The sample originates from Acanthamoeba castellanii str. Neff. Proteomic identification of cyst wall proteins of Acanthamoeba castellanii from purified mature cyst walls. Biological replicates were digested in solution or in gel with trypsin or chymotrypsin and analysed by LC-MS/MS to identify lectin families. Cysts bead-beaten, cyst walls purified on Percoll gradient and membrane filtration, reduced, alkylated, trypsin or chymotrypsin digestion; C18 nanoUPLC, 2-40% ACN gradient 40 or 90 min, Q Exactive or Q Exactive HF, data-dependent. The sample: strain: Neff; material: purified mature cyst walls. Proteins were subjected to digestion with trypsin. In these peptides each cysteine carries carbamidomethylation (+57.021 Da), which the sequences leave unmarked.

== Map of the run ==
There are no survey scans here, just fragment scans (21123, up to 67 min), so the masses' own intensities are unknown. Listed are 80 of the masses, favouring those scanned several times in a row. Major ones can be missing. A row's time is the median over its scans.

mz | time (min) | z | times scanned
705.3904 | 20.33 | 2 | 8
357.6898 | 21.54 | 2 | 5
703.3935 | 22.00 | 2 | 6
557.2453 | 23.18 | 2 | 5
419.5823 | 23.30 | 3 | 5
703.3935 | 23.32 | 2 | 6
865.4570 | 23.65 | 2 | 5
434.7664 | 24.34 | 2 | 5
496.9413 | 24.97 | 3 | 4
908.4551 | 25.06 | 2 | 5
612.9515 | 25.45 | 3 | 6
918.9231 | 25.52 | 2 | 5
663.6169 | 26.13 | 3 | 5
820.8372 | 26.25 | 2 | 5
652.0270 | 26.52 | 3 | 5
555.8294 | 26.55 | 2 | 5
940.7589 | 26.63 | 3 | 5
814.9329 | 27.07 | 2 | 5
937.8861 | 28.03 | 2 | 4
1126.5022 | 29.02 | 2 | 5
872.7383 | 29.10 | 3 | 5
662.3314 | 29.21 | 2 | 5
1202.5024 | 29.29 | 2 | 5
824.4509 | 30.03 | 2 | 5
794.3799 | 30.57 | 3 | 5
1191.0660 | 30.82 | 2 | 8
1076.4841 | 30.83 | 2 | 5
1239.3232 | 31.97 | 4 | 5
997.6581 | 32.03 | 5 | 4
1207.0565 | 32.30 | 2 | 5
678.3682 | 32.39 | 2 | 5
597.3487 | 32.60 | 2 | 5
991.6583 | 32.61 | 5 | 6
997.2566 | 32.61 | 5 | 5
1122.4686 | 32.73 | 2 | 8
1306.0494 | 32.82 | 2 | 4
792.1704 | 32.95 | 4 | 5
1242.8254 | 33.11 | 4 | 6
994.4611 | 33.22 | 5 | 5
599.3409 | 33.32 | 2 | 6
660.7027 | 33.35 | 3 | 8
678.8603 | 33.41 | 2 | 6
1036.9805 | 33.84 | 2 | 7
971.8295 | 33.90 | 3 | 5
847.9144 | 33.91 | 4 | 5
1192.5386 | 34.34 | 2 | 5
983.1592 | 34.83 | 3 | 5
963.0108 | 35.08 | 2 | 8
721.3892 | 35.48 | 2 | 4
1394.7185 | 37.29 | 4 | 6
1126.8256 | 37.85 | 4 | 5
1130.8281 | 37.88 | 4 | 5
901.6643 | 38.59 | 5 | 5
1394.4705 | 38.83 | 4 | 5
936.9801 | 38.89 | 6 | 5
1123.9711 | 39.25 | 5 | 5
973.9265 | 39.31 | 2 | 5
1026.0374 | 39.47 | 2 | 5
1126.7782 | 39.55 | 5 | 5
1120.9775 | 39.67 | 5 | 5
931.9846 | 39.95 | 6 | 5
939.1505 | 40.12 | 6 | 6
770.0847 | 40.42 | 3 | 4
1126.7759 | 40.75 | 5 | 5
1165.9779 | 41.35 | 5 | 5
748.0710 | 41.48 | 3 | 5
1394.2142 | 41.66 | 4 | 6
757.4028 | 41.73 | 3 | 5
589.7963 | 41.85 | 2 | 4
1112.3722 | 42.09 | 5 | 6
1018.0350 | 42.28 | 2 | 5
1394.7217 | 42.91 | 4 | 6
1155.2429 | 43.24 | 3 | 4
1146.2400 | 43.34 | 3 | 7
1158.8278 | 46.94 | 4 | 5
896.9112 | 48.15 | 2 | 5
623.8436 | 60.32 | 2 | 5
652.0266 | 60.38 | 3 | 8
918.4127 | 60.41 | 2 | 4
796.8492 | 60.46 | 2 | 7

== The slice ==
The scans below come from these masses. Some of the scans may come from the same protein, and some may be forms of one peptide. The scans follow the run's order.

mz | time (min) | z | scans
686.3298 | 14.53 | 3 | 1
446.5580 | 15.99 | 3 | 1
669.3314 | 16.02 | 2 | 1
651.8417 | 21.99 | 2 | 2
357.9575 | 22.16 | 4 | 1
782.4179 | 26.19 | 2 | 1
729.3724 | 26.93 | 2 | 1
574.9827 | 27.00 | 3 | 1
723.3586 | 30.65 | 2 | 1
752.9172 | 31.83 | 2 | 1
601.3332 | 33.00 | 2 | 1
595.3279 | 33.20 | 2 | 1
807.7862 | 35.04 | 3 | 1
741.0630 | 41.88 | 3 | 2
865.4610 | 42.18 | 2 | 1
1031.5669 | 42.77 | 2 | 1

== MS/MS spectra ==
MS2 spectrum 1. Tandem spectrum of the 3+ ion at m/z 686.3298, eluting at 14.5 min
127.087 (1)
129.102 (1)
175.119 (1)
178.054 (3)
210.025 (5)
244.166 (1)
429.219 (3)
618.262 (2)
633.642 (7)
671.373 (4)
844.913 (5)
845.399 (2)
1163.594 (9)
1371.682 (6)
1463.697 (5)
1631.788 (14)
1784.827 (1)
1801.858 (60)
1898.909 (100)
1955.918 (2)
Annotation: no assignments
Proposed peptides: none found

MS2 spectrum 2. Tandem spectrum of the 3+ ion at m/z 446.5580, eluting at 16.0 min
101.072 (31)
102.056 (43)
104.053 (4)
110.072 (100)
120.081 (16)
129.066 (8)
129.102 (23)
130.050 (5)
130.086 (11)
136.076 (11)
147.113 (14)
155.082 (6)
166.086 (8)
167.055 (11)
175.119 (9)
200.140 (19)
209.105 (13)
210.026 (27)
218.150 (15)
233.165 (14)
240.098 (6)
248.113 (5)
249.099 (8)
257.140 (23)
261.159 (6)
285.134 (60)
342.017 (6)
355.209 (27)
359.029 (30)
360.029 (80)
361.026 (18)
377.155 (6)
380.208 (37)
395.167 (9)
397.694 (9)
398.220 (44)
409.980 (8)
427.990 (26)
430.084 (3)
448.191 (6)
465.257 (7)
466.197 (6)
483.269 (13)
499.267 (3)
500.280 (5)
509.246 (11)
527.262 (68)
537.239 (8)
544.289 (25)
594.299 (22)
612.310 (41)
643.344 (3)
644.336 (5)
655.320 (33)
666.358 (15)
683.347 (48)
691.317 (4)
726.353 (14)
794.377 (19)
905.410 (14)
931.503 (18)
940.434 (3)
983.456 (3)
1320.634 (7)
Annotation: 147.113 is y1; 218.150 is y2; 355.209 is y3; 483.269 is y4; 612.310 is y5; 683.347 is y6; 285.134 is b2; 398.220 is b3; 527.262 is b4; 655.320 is b5; 726.353 is b6; 983.456 is b8; 129.102 is y1-H2O; 130.086 is y1-NH3; 200.140 is y2-H2O; 465.257 is y4-H2O; 594.299 is y5-H2O; 794.377 is y7-NH3; 397.694 is y7-NH3++; 380.208 is b3-H2O; 509.246 is b4-H2O; 257.140 is a2; 499.267 is a4; 209.105 is internal-HA; 233.165 is internal-FL-CO; 261.159 is internal-FL; 377.155 is internal-EQH-H2O; 395.167 is internal-EQH; 101.072 is immonium Q; 102.056 is immonium E; 110.072 is immonium H; 120.081 is immonium F
Proposed peptides:
  HFLEQAEQHAK (secure, 99%)
Protein: Eukaryotic translation initiation factor 3 subunit A (ACA1_218600, L8GSV9)

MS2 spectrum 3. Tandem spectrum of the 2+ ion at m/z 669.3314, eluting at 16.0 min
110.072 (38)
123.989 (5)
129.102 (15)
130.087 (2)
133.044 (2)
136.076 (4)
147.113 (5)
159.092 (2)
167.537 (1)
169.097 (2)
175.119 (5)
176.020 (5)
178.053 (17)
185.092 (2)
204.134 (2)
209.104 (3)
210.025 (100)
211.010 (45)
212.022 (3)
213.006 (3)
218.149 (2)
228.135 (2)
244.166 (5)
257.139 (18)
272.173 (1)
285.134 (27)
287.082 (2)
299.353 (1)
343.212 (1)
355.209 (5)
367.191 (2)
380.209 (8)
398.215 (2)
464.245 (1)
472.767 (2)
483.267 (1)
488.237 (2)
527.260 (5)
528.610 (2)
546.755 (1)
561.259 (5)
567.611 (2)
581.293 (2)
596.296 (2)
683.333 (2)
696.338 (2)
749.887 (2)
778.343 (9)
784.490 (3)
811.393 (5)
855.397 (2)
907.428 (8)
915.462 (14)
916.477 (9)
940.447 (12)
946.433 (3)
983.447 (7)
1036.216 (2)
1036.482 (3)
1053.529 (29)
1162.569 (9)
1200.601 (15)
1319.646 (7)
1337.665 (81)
The same neutral mass as scan 2, at another charge and at about the same time. The peaks in common include scan 2's b2, b3, b4, b8, y1, y2, y3 and y4.
Annotation: 147.113 is y1; 218.149 is y2; 355.209 is y3; 483.267 is y4; 811.393 is y7; 940.447 is y8; 1053.529 is y9; 1200.601 is y10; 285.134 is b2; 398.215 is b3; 527.260 is b4; 855.397 is b7; 983.447 is b8; 129.102 is y1-H2O; 130.087 is y1-NH3; 380.209 is b3-H2O; 257.139 is a2; 110.072 is immonium H
Proposed peptides:
  HFLEQAEQHAK (secure, 99%)
Protein: Eukaryotic translation initiation factor 3 subunit A (ACA1_218600, L8GSV9)

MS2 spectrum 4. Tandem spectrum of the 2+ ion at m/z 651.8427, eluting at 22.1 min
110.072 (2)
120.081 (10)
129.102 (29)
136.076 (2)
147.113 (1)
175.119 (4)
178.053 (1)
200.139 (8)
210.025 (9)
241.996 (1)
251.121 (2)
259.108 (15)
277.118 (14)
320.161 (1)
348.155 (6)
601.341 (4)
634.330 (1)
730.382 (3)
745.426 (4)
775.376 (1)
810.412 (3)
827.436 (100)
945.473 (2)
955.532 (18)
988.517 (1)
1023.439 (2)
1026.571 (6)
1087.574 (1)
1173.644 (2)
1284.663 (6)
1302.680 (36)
Annotation: 175.119 is y1; 601.341 is y5; 730.382 is y6; 827.436 is y7; 955.532 is y8; 1026.571 is y9; 1173.644 is y10; 277.118 is b2; 348.155 is b3; 810.412 is y7-NH3; 259.108 is b2-H2O; 320.161 is a3; 1302.680 is precursor; 200.139 is internal-AK; 120.081 is immonium F
Proposed peptides:
  [+42.0106]-SFAKPENALQR (secure, 99%)
Protein: Eukaryotic translation initiation factor 3 subunit A (ACA1_218600, L8GSV9)

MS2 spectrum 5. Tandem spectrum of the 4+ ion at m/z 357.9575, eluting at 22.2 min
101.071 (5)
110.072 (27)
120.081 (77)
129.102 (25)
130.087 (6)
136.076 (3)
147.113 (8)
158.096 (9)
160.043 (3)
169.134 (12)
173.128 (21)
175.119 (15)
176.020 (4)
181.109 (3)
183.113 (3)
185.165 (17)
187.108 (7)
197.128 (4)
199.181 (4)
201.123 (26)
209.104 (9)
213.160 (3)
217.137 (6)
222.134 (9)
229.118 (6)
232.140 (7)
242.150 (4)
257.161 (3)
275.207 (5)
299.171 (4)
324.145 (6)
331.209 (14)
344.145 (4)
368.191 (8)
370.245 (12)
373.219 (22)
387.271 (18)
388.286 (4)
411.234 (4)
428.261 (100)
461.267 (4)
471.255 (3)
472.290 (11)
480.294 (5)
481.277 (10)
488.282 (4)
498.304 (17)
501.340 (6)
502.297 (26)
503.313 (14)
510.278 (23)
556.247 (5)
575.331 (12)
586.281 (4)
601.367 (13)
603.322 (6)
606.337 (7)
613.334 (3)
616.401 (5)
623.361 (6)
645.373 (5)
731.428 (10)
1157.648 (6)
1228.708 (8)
Annotation: 175.119 is y1; 373.219 is y3; 510.278 is y4; 623.361 is y5; 461.267 is y8++; 1157.648 is y10; 201.123 is b2; 606.337 is y5-NH3; 183.113 is b2-H2O; 173.128 is a2; 299.171 is internal-ANL; 110.072 is immonium H
Proposed peptides:
  SLAHVANLIHPTR (secure, 99%)
Protein: Eukaryotic translation initiation factor 3 subunit A (ACA1_218600, L8GSV9)

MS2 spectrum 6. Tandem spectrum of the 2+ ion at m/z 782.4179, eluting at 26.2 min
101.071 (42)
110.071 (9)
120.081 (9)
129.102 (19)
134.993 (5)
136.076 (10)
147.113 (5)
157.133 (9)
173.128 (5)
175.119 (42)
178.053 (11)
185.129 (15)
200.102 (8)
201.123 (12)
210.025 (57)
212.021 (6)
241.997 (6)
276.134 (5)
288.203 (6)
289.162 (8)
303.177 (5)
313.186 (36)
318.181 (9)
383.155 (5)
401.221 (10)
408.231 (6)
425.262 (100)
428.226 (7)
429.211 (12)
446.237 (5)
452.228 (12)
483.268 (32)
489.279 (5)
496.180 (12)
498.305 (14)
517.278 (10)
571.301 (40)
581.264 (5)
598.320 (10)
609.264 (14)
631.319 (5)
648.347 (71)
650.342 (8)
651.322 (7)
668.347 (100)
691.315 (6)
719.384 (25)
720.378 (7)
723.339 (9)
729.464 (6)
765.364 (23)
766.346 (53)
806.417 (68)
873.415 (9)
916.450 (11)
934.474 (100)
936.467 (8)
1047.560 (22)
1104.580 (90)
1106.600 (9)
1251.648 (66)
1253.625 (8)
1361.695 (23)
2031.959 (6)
Annotation: 175.119 is y1; 289.162 is y2; 452.228 is y3; 648.347 is y5; 719.384 is y6; 806.417 is y7; 934.474 is y8; 1047.560 is y9; 1104.580 is y10; 1251.648 is y11; 185.129 is b2; 313.186 is b3; 517.278 is b5; 631.319 is y5-NH3; 1361.695 is y12-H2O; 157.133 is a2; 489.279 is a5; 200.102 is internal-AQ; 276.134 is internal-QF; 318.181 is internal-FGI; 446.237 is internal-QFGI; 101.071 is immonium Q; 120.081 is immonium F; 136.076 is immonium Y
Proposed peptides:
  LAQFGIQSAPVYNR (secure, 99%)
Protein: CBS domain containing protein (ACA1_031950, L8H414)

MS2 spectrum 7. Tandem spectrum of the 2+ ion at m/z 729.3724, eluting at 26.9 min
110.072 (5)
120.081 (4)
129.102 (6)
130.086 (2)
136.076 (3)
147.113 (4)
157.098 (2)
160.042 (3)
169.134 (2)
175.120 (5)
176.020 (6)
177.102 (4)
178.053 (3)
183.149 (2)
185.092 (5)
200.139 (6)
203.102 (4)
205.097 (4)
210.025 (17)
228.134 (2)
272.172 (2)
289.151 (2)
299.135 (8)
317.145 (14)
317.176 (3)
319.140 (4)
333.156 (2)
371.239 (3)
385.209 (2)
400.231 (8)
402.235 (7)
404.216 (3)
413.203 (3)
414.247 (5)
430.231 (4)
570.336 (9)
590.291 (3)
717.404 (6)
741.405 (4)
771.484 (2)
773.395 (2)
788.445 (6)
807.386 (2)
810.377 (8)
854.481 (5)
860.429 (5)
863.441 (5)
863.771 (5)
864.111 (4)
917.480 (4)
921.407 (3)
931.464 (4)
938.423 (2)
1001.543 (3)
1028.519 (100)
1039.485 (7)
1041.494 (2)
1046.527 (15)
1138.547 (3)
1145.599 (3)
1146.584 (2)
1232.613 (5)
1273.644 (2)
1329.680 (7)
Annotation: 175.120 is y1; 570.336 is y5; 717.404 is y6; 788.445 is y7; 917.480 is y8; 1046.527 is y9; 1145.599 is y10; 1232.613 is y11; 1329.680 is y12; 1028.519 is y9-H2O; 157.098 is internal-PS-CO; 185.092 is internal-PS; 413.203 is internal-PSVE; 120.081 is immonium F
Proposed peptides:
  GAPSVEEAFPIGQR (secure, 99%)
Protein: 5'-3' exoribonuclease 1 (ACA1_017740, L8GMR4)

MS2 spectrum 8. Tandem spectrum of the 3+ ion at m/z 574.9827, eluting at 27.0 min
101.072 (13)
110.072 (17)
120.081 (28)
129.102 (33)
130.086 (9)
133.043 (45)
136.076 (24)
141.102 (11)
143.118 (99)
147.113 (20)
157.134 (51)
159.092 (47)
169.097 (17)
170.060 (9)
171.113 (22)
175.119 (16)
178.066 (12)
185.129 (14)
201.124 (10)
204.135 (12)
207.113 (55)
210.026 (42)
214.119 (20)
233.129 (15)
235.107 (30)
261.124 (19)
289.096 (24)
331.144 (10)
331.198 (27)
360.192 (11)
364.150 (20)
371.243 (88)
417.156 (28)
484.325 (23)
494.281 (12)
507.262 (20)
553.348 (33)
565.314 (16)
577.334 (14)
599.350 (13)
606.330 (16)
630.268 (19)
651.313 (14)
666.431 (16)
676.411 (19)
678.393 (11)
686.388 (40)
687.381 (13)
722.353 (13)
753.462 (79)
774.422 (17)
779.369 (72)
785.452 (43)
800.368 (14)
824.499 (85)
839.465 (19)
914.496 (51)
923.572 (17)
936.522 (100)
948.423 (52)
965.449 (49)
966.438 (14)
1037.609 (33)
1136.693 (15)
Annotation: 147.113 is y1; 553.348 is y5; 666.431 is y6; 753.462 is y7; 824.499 is y8; 923.572 is y9; 1037.609 is y10; 171.113 is b2; 331.144 is b3; 800.368 is b7; 129.102 is y1-H2O; 130.086 is y1-NH3; 143.118 is a2; 417.156 is internal-CQQ; 101.072 is immonium Q; 110.072 is immonium H; 133.043 is immonium C(cam)
Proposed peptides:
  GICQQVNVASLGHVIK (secure, 99%)
Protein: Eukaryotic translation initiation factor 3 subunit A (ACA1_218600, L8GSV9)

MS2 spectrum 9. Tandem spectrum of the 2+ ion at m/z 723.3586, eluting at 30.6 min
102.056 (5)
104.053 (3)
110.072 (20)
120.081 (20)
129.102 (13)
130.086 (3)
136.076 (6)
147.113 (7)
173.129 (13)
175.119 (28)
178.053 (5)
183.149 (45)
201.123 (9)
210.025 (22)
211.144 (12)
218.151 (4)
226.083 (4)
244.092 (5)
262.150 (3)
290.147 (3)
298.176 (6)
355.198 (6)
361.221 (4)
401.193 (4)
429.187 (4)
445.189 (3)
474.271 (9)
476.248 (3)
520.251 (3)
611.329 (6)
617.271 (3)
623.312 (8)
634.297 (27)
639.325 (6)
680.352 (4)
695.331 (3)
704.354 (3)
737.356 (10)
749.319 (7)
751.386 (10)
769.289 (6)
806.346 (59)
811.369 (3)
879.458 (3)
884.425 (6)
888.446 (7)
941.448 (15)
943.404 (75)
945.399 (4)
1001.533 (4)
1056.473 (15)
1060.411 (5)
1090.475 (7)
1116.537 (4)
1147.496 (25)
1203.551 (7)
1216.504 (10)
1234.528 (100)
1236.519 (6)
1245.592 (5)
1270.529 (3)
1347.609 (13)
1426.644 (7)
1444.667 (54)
Annotation: 147.113 is y1; 218.151 is y2; 680.352 is y6; 751.386 is y7; 888.446 is y8; 1001.533 is y9; 1116.537 is y10; 1245.592 is y11; 623.312 is y11++; 201.123 is b2; 445.189 is b4; 695.331 is b6; 879.458 is b8; 129.102 is y1-H2O; 130.086 is y1-NH3; 173.129 is a2; 102.056 is immonium E; 104.053 is immonium M; 110.072 is immonium H
Proposed peptides:
  SIEDLHALMSMAK (probable, 90%)
Protein: Eukaryotic translation initiation factor 3 subunit A (ACA1_218600, L8GSV9)

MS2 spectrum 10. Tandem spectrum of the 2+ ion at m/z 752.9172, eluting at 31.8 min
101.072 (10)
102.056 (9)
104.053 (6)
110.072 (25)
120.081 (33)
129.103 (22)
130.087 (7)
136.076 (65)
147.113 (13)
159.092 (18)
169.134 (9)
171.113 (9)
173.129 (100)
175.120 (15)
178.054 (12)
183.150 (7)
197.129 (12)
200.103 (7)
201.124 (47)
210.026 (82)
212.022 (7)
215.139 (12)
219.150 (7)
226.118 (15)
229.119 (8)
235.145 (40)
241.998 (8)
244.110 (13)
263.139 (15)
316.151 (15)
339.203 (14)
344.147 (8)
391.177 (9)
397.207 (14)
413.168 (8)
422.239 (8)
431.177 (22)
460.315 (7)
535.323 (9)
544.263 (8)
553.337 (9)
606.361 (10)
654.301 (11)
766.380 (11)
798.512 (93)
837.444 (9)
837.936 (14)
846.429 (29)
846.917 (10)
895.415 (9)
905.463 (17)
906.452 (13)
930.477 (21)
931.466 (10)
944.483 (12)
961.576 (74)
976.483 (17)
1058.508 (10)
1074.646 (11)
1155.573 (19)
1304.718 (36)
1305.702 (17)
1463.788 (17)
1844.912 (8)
Annotation: 147.113 is y1; 460.315 is y4; 798.512 is y7; 961.576 is y8; 1304.718 is y11; 201.124 is b2; 316.151 is b3; 431.177 is b4; 544.263 is b5; 129.103 is y1-H2O; 130.087 is y1-NH3; 413.168 is b4-H2O; 173.129 is a2; 197.129 is internal-TI-H2O; 215.139 is internal-TI; 229.119 is internal-DI; 339.203 is internal-PLQ; 344.147 is internal-DDI; 553.337 is internal-PLQTI; 101.072 is immonium Q; 136.076 is immonium Y
Proposed peptides:
  TVDDIYPLQTIVK (secure, 99%)
Protein: 5'-3' exoribonuclease 1 (ACA1_017740, L8GMR4)

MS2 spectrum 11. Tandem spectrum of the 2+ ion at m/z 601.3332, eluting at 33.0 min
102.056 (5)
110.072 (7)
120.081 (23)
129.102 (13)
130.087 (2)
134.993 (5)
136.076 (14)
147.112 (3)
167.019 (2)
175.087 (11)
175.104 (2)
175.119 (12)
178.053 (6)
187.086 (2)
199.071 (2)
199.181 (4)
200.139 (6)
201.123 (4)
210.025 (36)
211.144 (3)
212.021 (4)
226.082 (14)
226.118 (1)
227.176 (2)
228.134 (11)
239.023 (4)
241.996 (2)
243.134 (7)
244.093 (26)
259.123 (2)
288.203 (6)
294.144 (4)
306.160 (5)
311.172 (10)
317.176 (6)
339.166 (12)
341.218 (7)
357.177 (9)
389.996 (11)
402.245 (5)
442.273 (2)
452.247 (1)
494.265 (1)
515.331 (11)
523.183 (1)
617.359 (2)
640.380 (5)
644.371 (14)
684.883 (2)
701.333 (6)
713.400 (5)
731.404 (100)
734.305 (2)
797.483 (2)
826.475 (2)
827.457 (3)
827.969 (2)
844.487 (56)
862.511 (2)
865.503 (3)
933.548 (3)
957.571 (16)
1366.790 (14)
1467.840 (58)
Annotation: 175.119 is y1; 288.203 is y2; 402.245 is y3; 515.331 is y4; 644.371 is y5; 731.404 is y6; 844.487 is y7; 957.571 is y8; 244.093 is b2; 357.177 is b3; 713.400 is y6-H2O; 826.475 is y7-H2O; 827.457 is y7-NH3; 226.082 is b2-H2O; 339.166 is b3-H2O; 452.247 is b4-H2O; 102.056 is a1; 199.181 is internal-LL-CO; 200.139 is internal-NL-CO; 201.123 is internal-LS; 227.176 is internal-LL; 228.134 is internal-NL; 243.134 is internal-EL; 341.218 is internal-NLL
Proposed peptides:
  ENLLSELNIR picked at isotope +1 (secure, 99%)
Protein: Eukaryotic translation initiation factor 3 subunit A (ACA1_218600, L8GSV9)

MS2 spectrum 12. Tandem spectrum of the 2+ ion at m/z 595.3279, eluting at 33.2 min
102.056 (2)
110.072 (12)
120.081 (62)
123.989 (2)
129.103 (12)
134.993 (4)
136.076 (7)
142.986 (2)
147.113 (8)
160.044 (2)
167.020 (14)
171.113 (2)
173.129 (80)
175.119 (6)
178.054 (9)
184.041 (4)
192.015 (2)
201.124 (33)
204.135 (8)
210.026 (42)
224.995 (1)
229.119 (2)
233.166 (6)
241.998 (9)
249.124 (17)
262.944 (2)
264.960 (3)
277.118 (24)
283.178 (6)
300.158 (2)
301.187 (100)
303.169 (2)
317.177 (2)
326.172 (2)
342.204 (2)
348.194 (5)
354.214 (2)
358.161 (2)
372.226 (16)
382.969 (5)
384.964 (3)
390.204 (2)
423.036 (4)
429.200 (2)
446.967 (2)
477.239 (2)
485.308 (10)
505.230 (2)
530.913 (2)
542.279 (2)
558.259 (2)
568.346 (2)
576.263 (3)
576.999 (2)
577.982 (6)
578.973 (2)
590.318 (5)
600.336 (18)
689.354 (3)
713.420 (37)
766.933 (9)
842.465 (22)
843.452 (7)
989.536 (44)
Annotation: 147.113 is y1; 204.135 is y2; 301.187 is y3; 372.226 is y4; 485.308 is y5; 600.336 is y6; 713.420 is y7; 842.465 is y8; 989.536 is y9; 201.124 is b2; 348.194 is b3; 477.239 is b4; 590.318 is b5; 129.103 is y1-H2O; 283.178 is y3-H2O; 354.214 is y4-H2O; 173.129 is a2; 229.119 is internal-LD; 249.124 is internal-FE-CO; 277.118 is internal-FE; 300.158 is internal-DLA; 342.204 is internal-LDL; 358.161 is internal-ELD; 390.204 is internal-LFE; 505.230 is internal-FELD; 102.056 is immonium E; 120.081 is immonium F
Proposed peptides:
  SLFELDLAPGK (secure, 99%)
Protein: CBS domain containing protein (ACA1_031950, L8H414)

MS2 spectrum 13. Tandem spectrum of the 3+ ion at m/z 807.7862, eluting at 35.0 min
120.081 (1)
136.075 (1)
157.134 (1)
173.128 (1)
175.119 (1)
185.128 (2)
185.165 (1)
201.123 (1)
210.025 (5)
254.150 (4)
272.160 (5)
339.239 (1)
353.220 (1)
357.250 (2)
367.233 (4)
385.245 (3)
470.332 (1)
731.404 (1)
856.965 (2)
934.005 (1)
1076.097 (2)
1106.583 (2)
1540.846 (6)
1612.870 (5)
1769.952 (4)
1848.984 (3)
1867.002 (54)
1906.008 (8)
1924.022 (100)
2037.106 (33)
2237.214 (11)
Annotation: 175.119 is y1; 731.404 is y6; 1540.846 is y13; 856.965 is y15++; 1769.952 is y16; 1867.002 is y17; 934.005 is y17++; 1924.022 is y18; 2037.106 is y19; 2237.214 is y21; 185.128 is b2; 272.160 is b3; 385.245 is b4; 1848.984 is y17-H2O; 1906.008 is y18-H2O; 254.150 is b3-H2O; 367.233 is b4-H2O; 157.134 is a2; 357.250 is a4; 173.128 is internal-SL-CO; 201.123 is internal-SL
Proposed peptides:
  LASLLGPGTAPSRENLLSELNIR (probable, 90%)
Protein: Eukaryotic translation initiation factor 3 subunit A (ACA1_218600, L8GSV9)

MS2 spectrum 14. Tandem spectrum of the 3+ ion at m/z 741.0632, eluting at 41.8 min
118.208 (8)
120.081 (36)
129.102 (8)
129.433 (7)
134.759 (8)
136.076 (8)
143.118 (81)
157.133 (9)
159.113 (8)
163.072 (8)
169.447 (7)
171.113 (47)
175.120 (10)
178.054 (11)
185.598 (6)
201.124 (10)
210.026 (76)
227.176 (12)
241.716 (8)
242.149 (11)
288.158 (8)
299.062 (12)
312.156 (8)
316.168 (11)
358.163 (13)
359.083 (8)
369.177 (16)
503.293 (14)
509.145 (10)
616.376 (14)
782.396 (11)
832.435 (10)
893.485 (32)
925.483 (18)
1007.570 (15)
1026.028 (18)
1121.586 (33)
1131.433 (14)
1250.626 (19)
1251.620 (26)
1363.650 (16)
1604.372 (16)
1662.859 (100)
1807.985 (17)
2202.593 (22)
Annotation: 175.120 is y1; 503.293 is y4; 616.376 is y5; 893.485 is y7; 1121.586 is y9; 1250.626 is y10; 782.396 is y13++; 1662.859 is y14; 1026.028 is y18++; 171.113 is b2; 143.118 is a2; 136.076 is immonium Y; 1251.620 is y10 isotope
Proposed peptides:
  GITTSVVAELEDIYNLAEKR (probable, 90%)
Protein: Eukaryotic translation initiation factor 3 subunit A (ACA1_218600, L8GSV9)

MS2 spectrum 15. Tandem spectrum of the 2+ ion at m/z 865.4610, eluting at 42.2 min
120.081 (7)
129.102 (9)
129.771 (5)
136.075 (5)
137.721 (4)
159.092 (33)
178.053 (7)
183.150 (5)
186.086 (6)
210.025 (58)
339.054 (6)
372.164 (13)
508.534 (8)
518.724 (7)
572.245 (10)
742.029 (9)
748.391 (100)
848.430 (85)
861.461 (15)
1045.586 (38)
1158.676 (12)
Annotation: 748.391 is y6; 861.461 is y7; 1045.586 is y9; 1158.676 is y10; 186.086 is b2; 372.164 is b3; 572.245 is b5; 129.102 is y1-H2O; 120.081 is immonium F; 159.092 is immonium W
Proposed peptides:
  NAWEAIALIPFIDEK (probable, 90%)
Protein: 5'-3' exoribonuclease 1 (ACA1_017740, L8GMR4)

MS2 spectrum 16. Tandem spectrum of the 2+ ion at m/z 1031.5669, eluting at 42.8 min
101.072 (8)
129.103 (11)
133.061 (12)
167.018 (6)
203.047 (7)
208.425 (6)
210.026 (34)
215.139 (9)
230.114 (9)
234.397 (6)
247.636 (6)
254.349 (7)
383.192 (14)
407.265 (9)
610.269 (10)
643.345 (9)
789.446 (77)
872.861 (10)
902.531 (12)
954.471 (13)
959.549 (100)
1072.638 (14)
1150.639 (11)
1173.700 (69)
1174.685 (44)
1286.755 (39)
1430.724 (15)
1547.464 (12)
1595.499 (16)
Annotation: 407.265 is y3; 789.446 is y7; 902.531 is y8; 959.549 is y9; 1072.638 is y10; 1173.700 is y11; 1286.755 is y12; 129.103 is a2; 215.139 is internal-IT; 230.114 is internal-TQ; 383.192 is internal-PVAD; 643.345 is internal-PVADFL; 101.072 is immonium Q
Proposed peptides:
  GVTQENFITLGLPVADFLK (probable, 90%)
Protein: CBS domain containing protein (ACA1_031950, L8H414)

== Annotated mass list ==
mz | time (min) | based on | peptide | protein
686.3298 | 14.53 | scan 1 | no label | -
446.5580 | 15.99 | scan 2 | HFLEQAEQHAK | Eukaryotic translation initiation factor 3 subunit A (L8GSV9)
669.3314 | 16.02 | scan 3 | HFLEQAEQHAK | Eukaryotic translation initiation factor 3 subunit A (L8GSV9)
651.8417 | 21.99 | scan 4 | [+42.0106]-SFAKPENALQR | Eukaryotic translation initiation factor 3 subunit A (L8GSV9)
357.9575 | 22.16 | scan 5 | SLAHVANLIHPTR | Eukaryotic translation initiation factor 3 subunit A (L8GSV9)
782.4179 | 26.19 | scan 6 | LAQFGIQSAPVYNR | CBS domain containing protein (L8H414)
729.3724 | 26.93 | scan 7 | GAPSVEEAFPIGQR | 5'-3' exoribonuclease 1 (L8GMR4)
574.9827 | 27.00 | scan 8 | GICQQVNVASLGHVIK | Eukaryotic translation initiation factor 3 subunit A (L8GSV9)
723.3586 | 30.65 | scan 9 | SIEDLHALMSMAK | Eukaryotic translation initiation factor 3 subunit A (L8GSV9)
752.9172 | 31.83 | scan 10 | TVDDIYPLQTIVK | 5'-3' exoribonuclease 1 (L8GMR4)
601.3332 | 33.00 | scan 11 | ENLLSELNIR picked at isotope +1 | Eukaryotic translation initiation factor 3 subunit A (L8GSV9)
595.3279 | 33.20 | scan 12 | SLFELDLAPGK | CBS domain containing protein (L8H414)
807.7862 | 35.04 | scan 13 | LASLLGPGTAPSRENLLSELNIR | Eukaryotic translation initiation factor 3 subunit A (L8GSV9)
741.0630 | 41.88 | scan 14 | GITTSVVAELEDIYNLAEKR | Eukaryotic translation initiation factor 3 subunit A (L8GSV9)
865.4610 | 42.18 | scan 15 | NAWEAIALIPFIDEK | 5'-3' exoribonuclease 1 (L8GMR4)
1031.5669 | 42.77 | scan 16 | GVTQENFITLGLPVADFLK | CBS domain containing protein (L8H414)

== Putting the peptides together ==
- Scans 2, 3, 4, 5, 8, 9, 11, 13 and 14: 8 peptides of Eukaryotic translation initiation factor 3 subunit A (ACA1_218600, L8GSV9). These scans cover residues 2-12, 76-102, 252-264, 356-398 and 510-522 of its 1062 residues.
- Scans 6, 12 and 16: 3 peptides of CBS domain containing protein (ACA1_031950, L8H414). These scans cover residues 41-54, 170-180 and 225-243 of its 303 residues.
- Scans 7, 10 and 15: 3 peptides of 5'-3' exoribonuclease 1 (ACA1_017740, L8GMR4). These scans cover residues 563-577, 835-847 and 860-873 of its 1421 residues.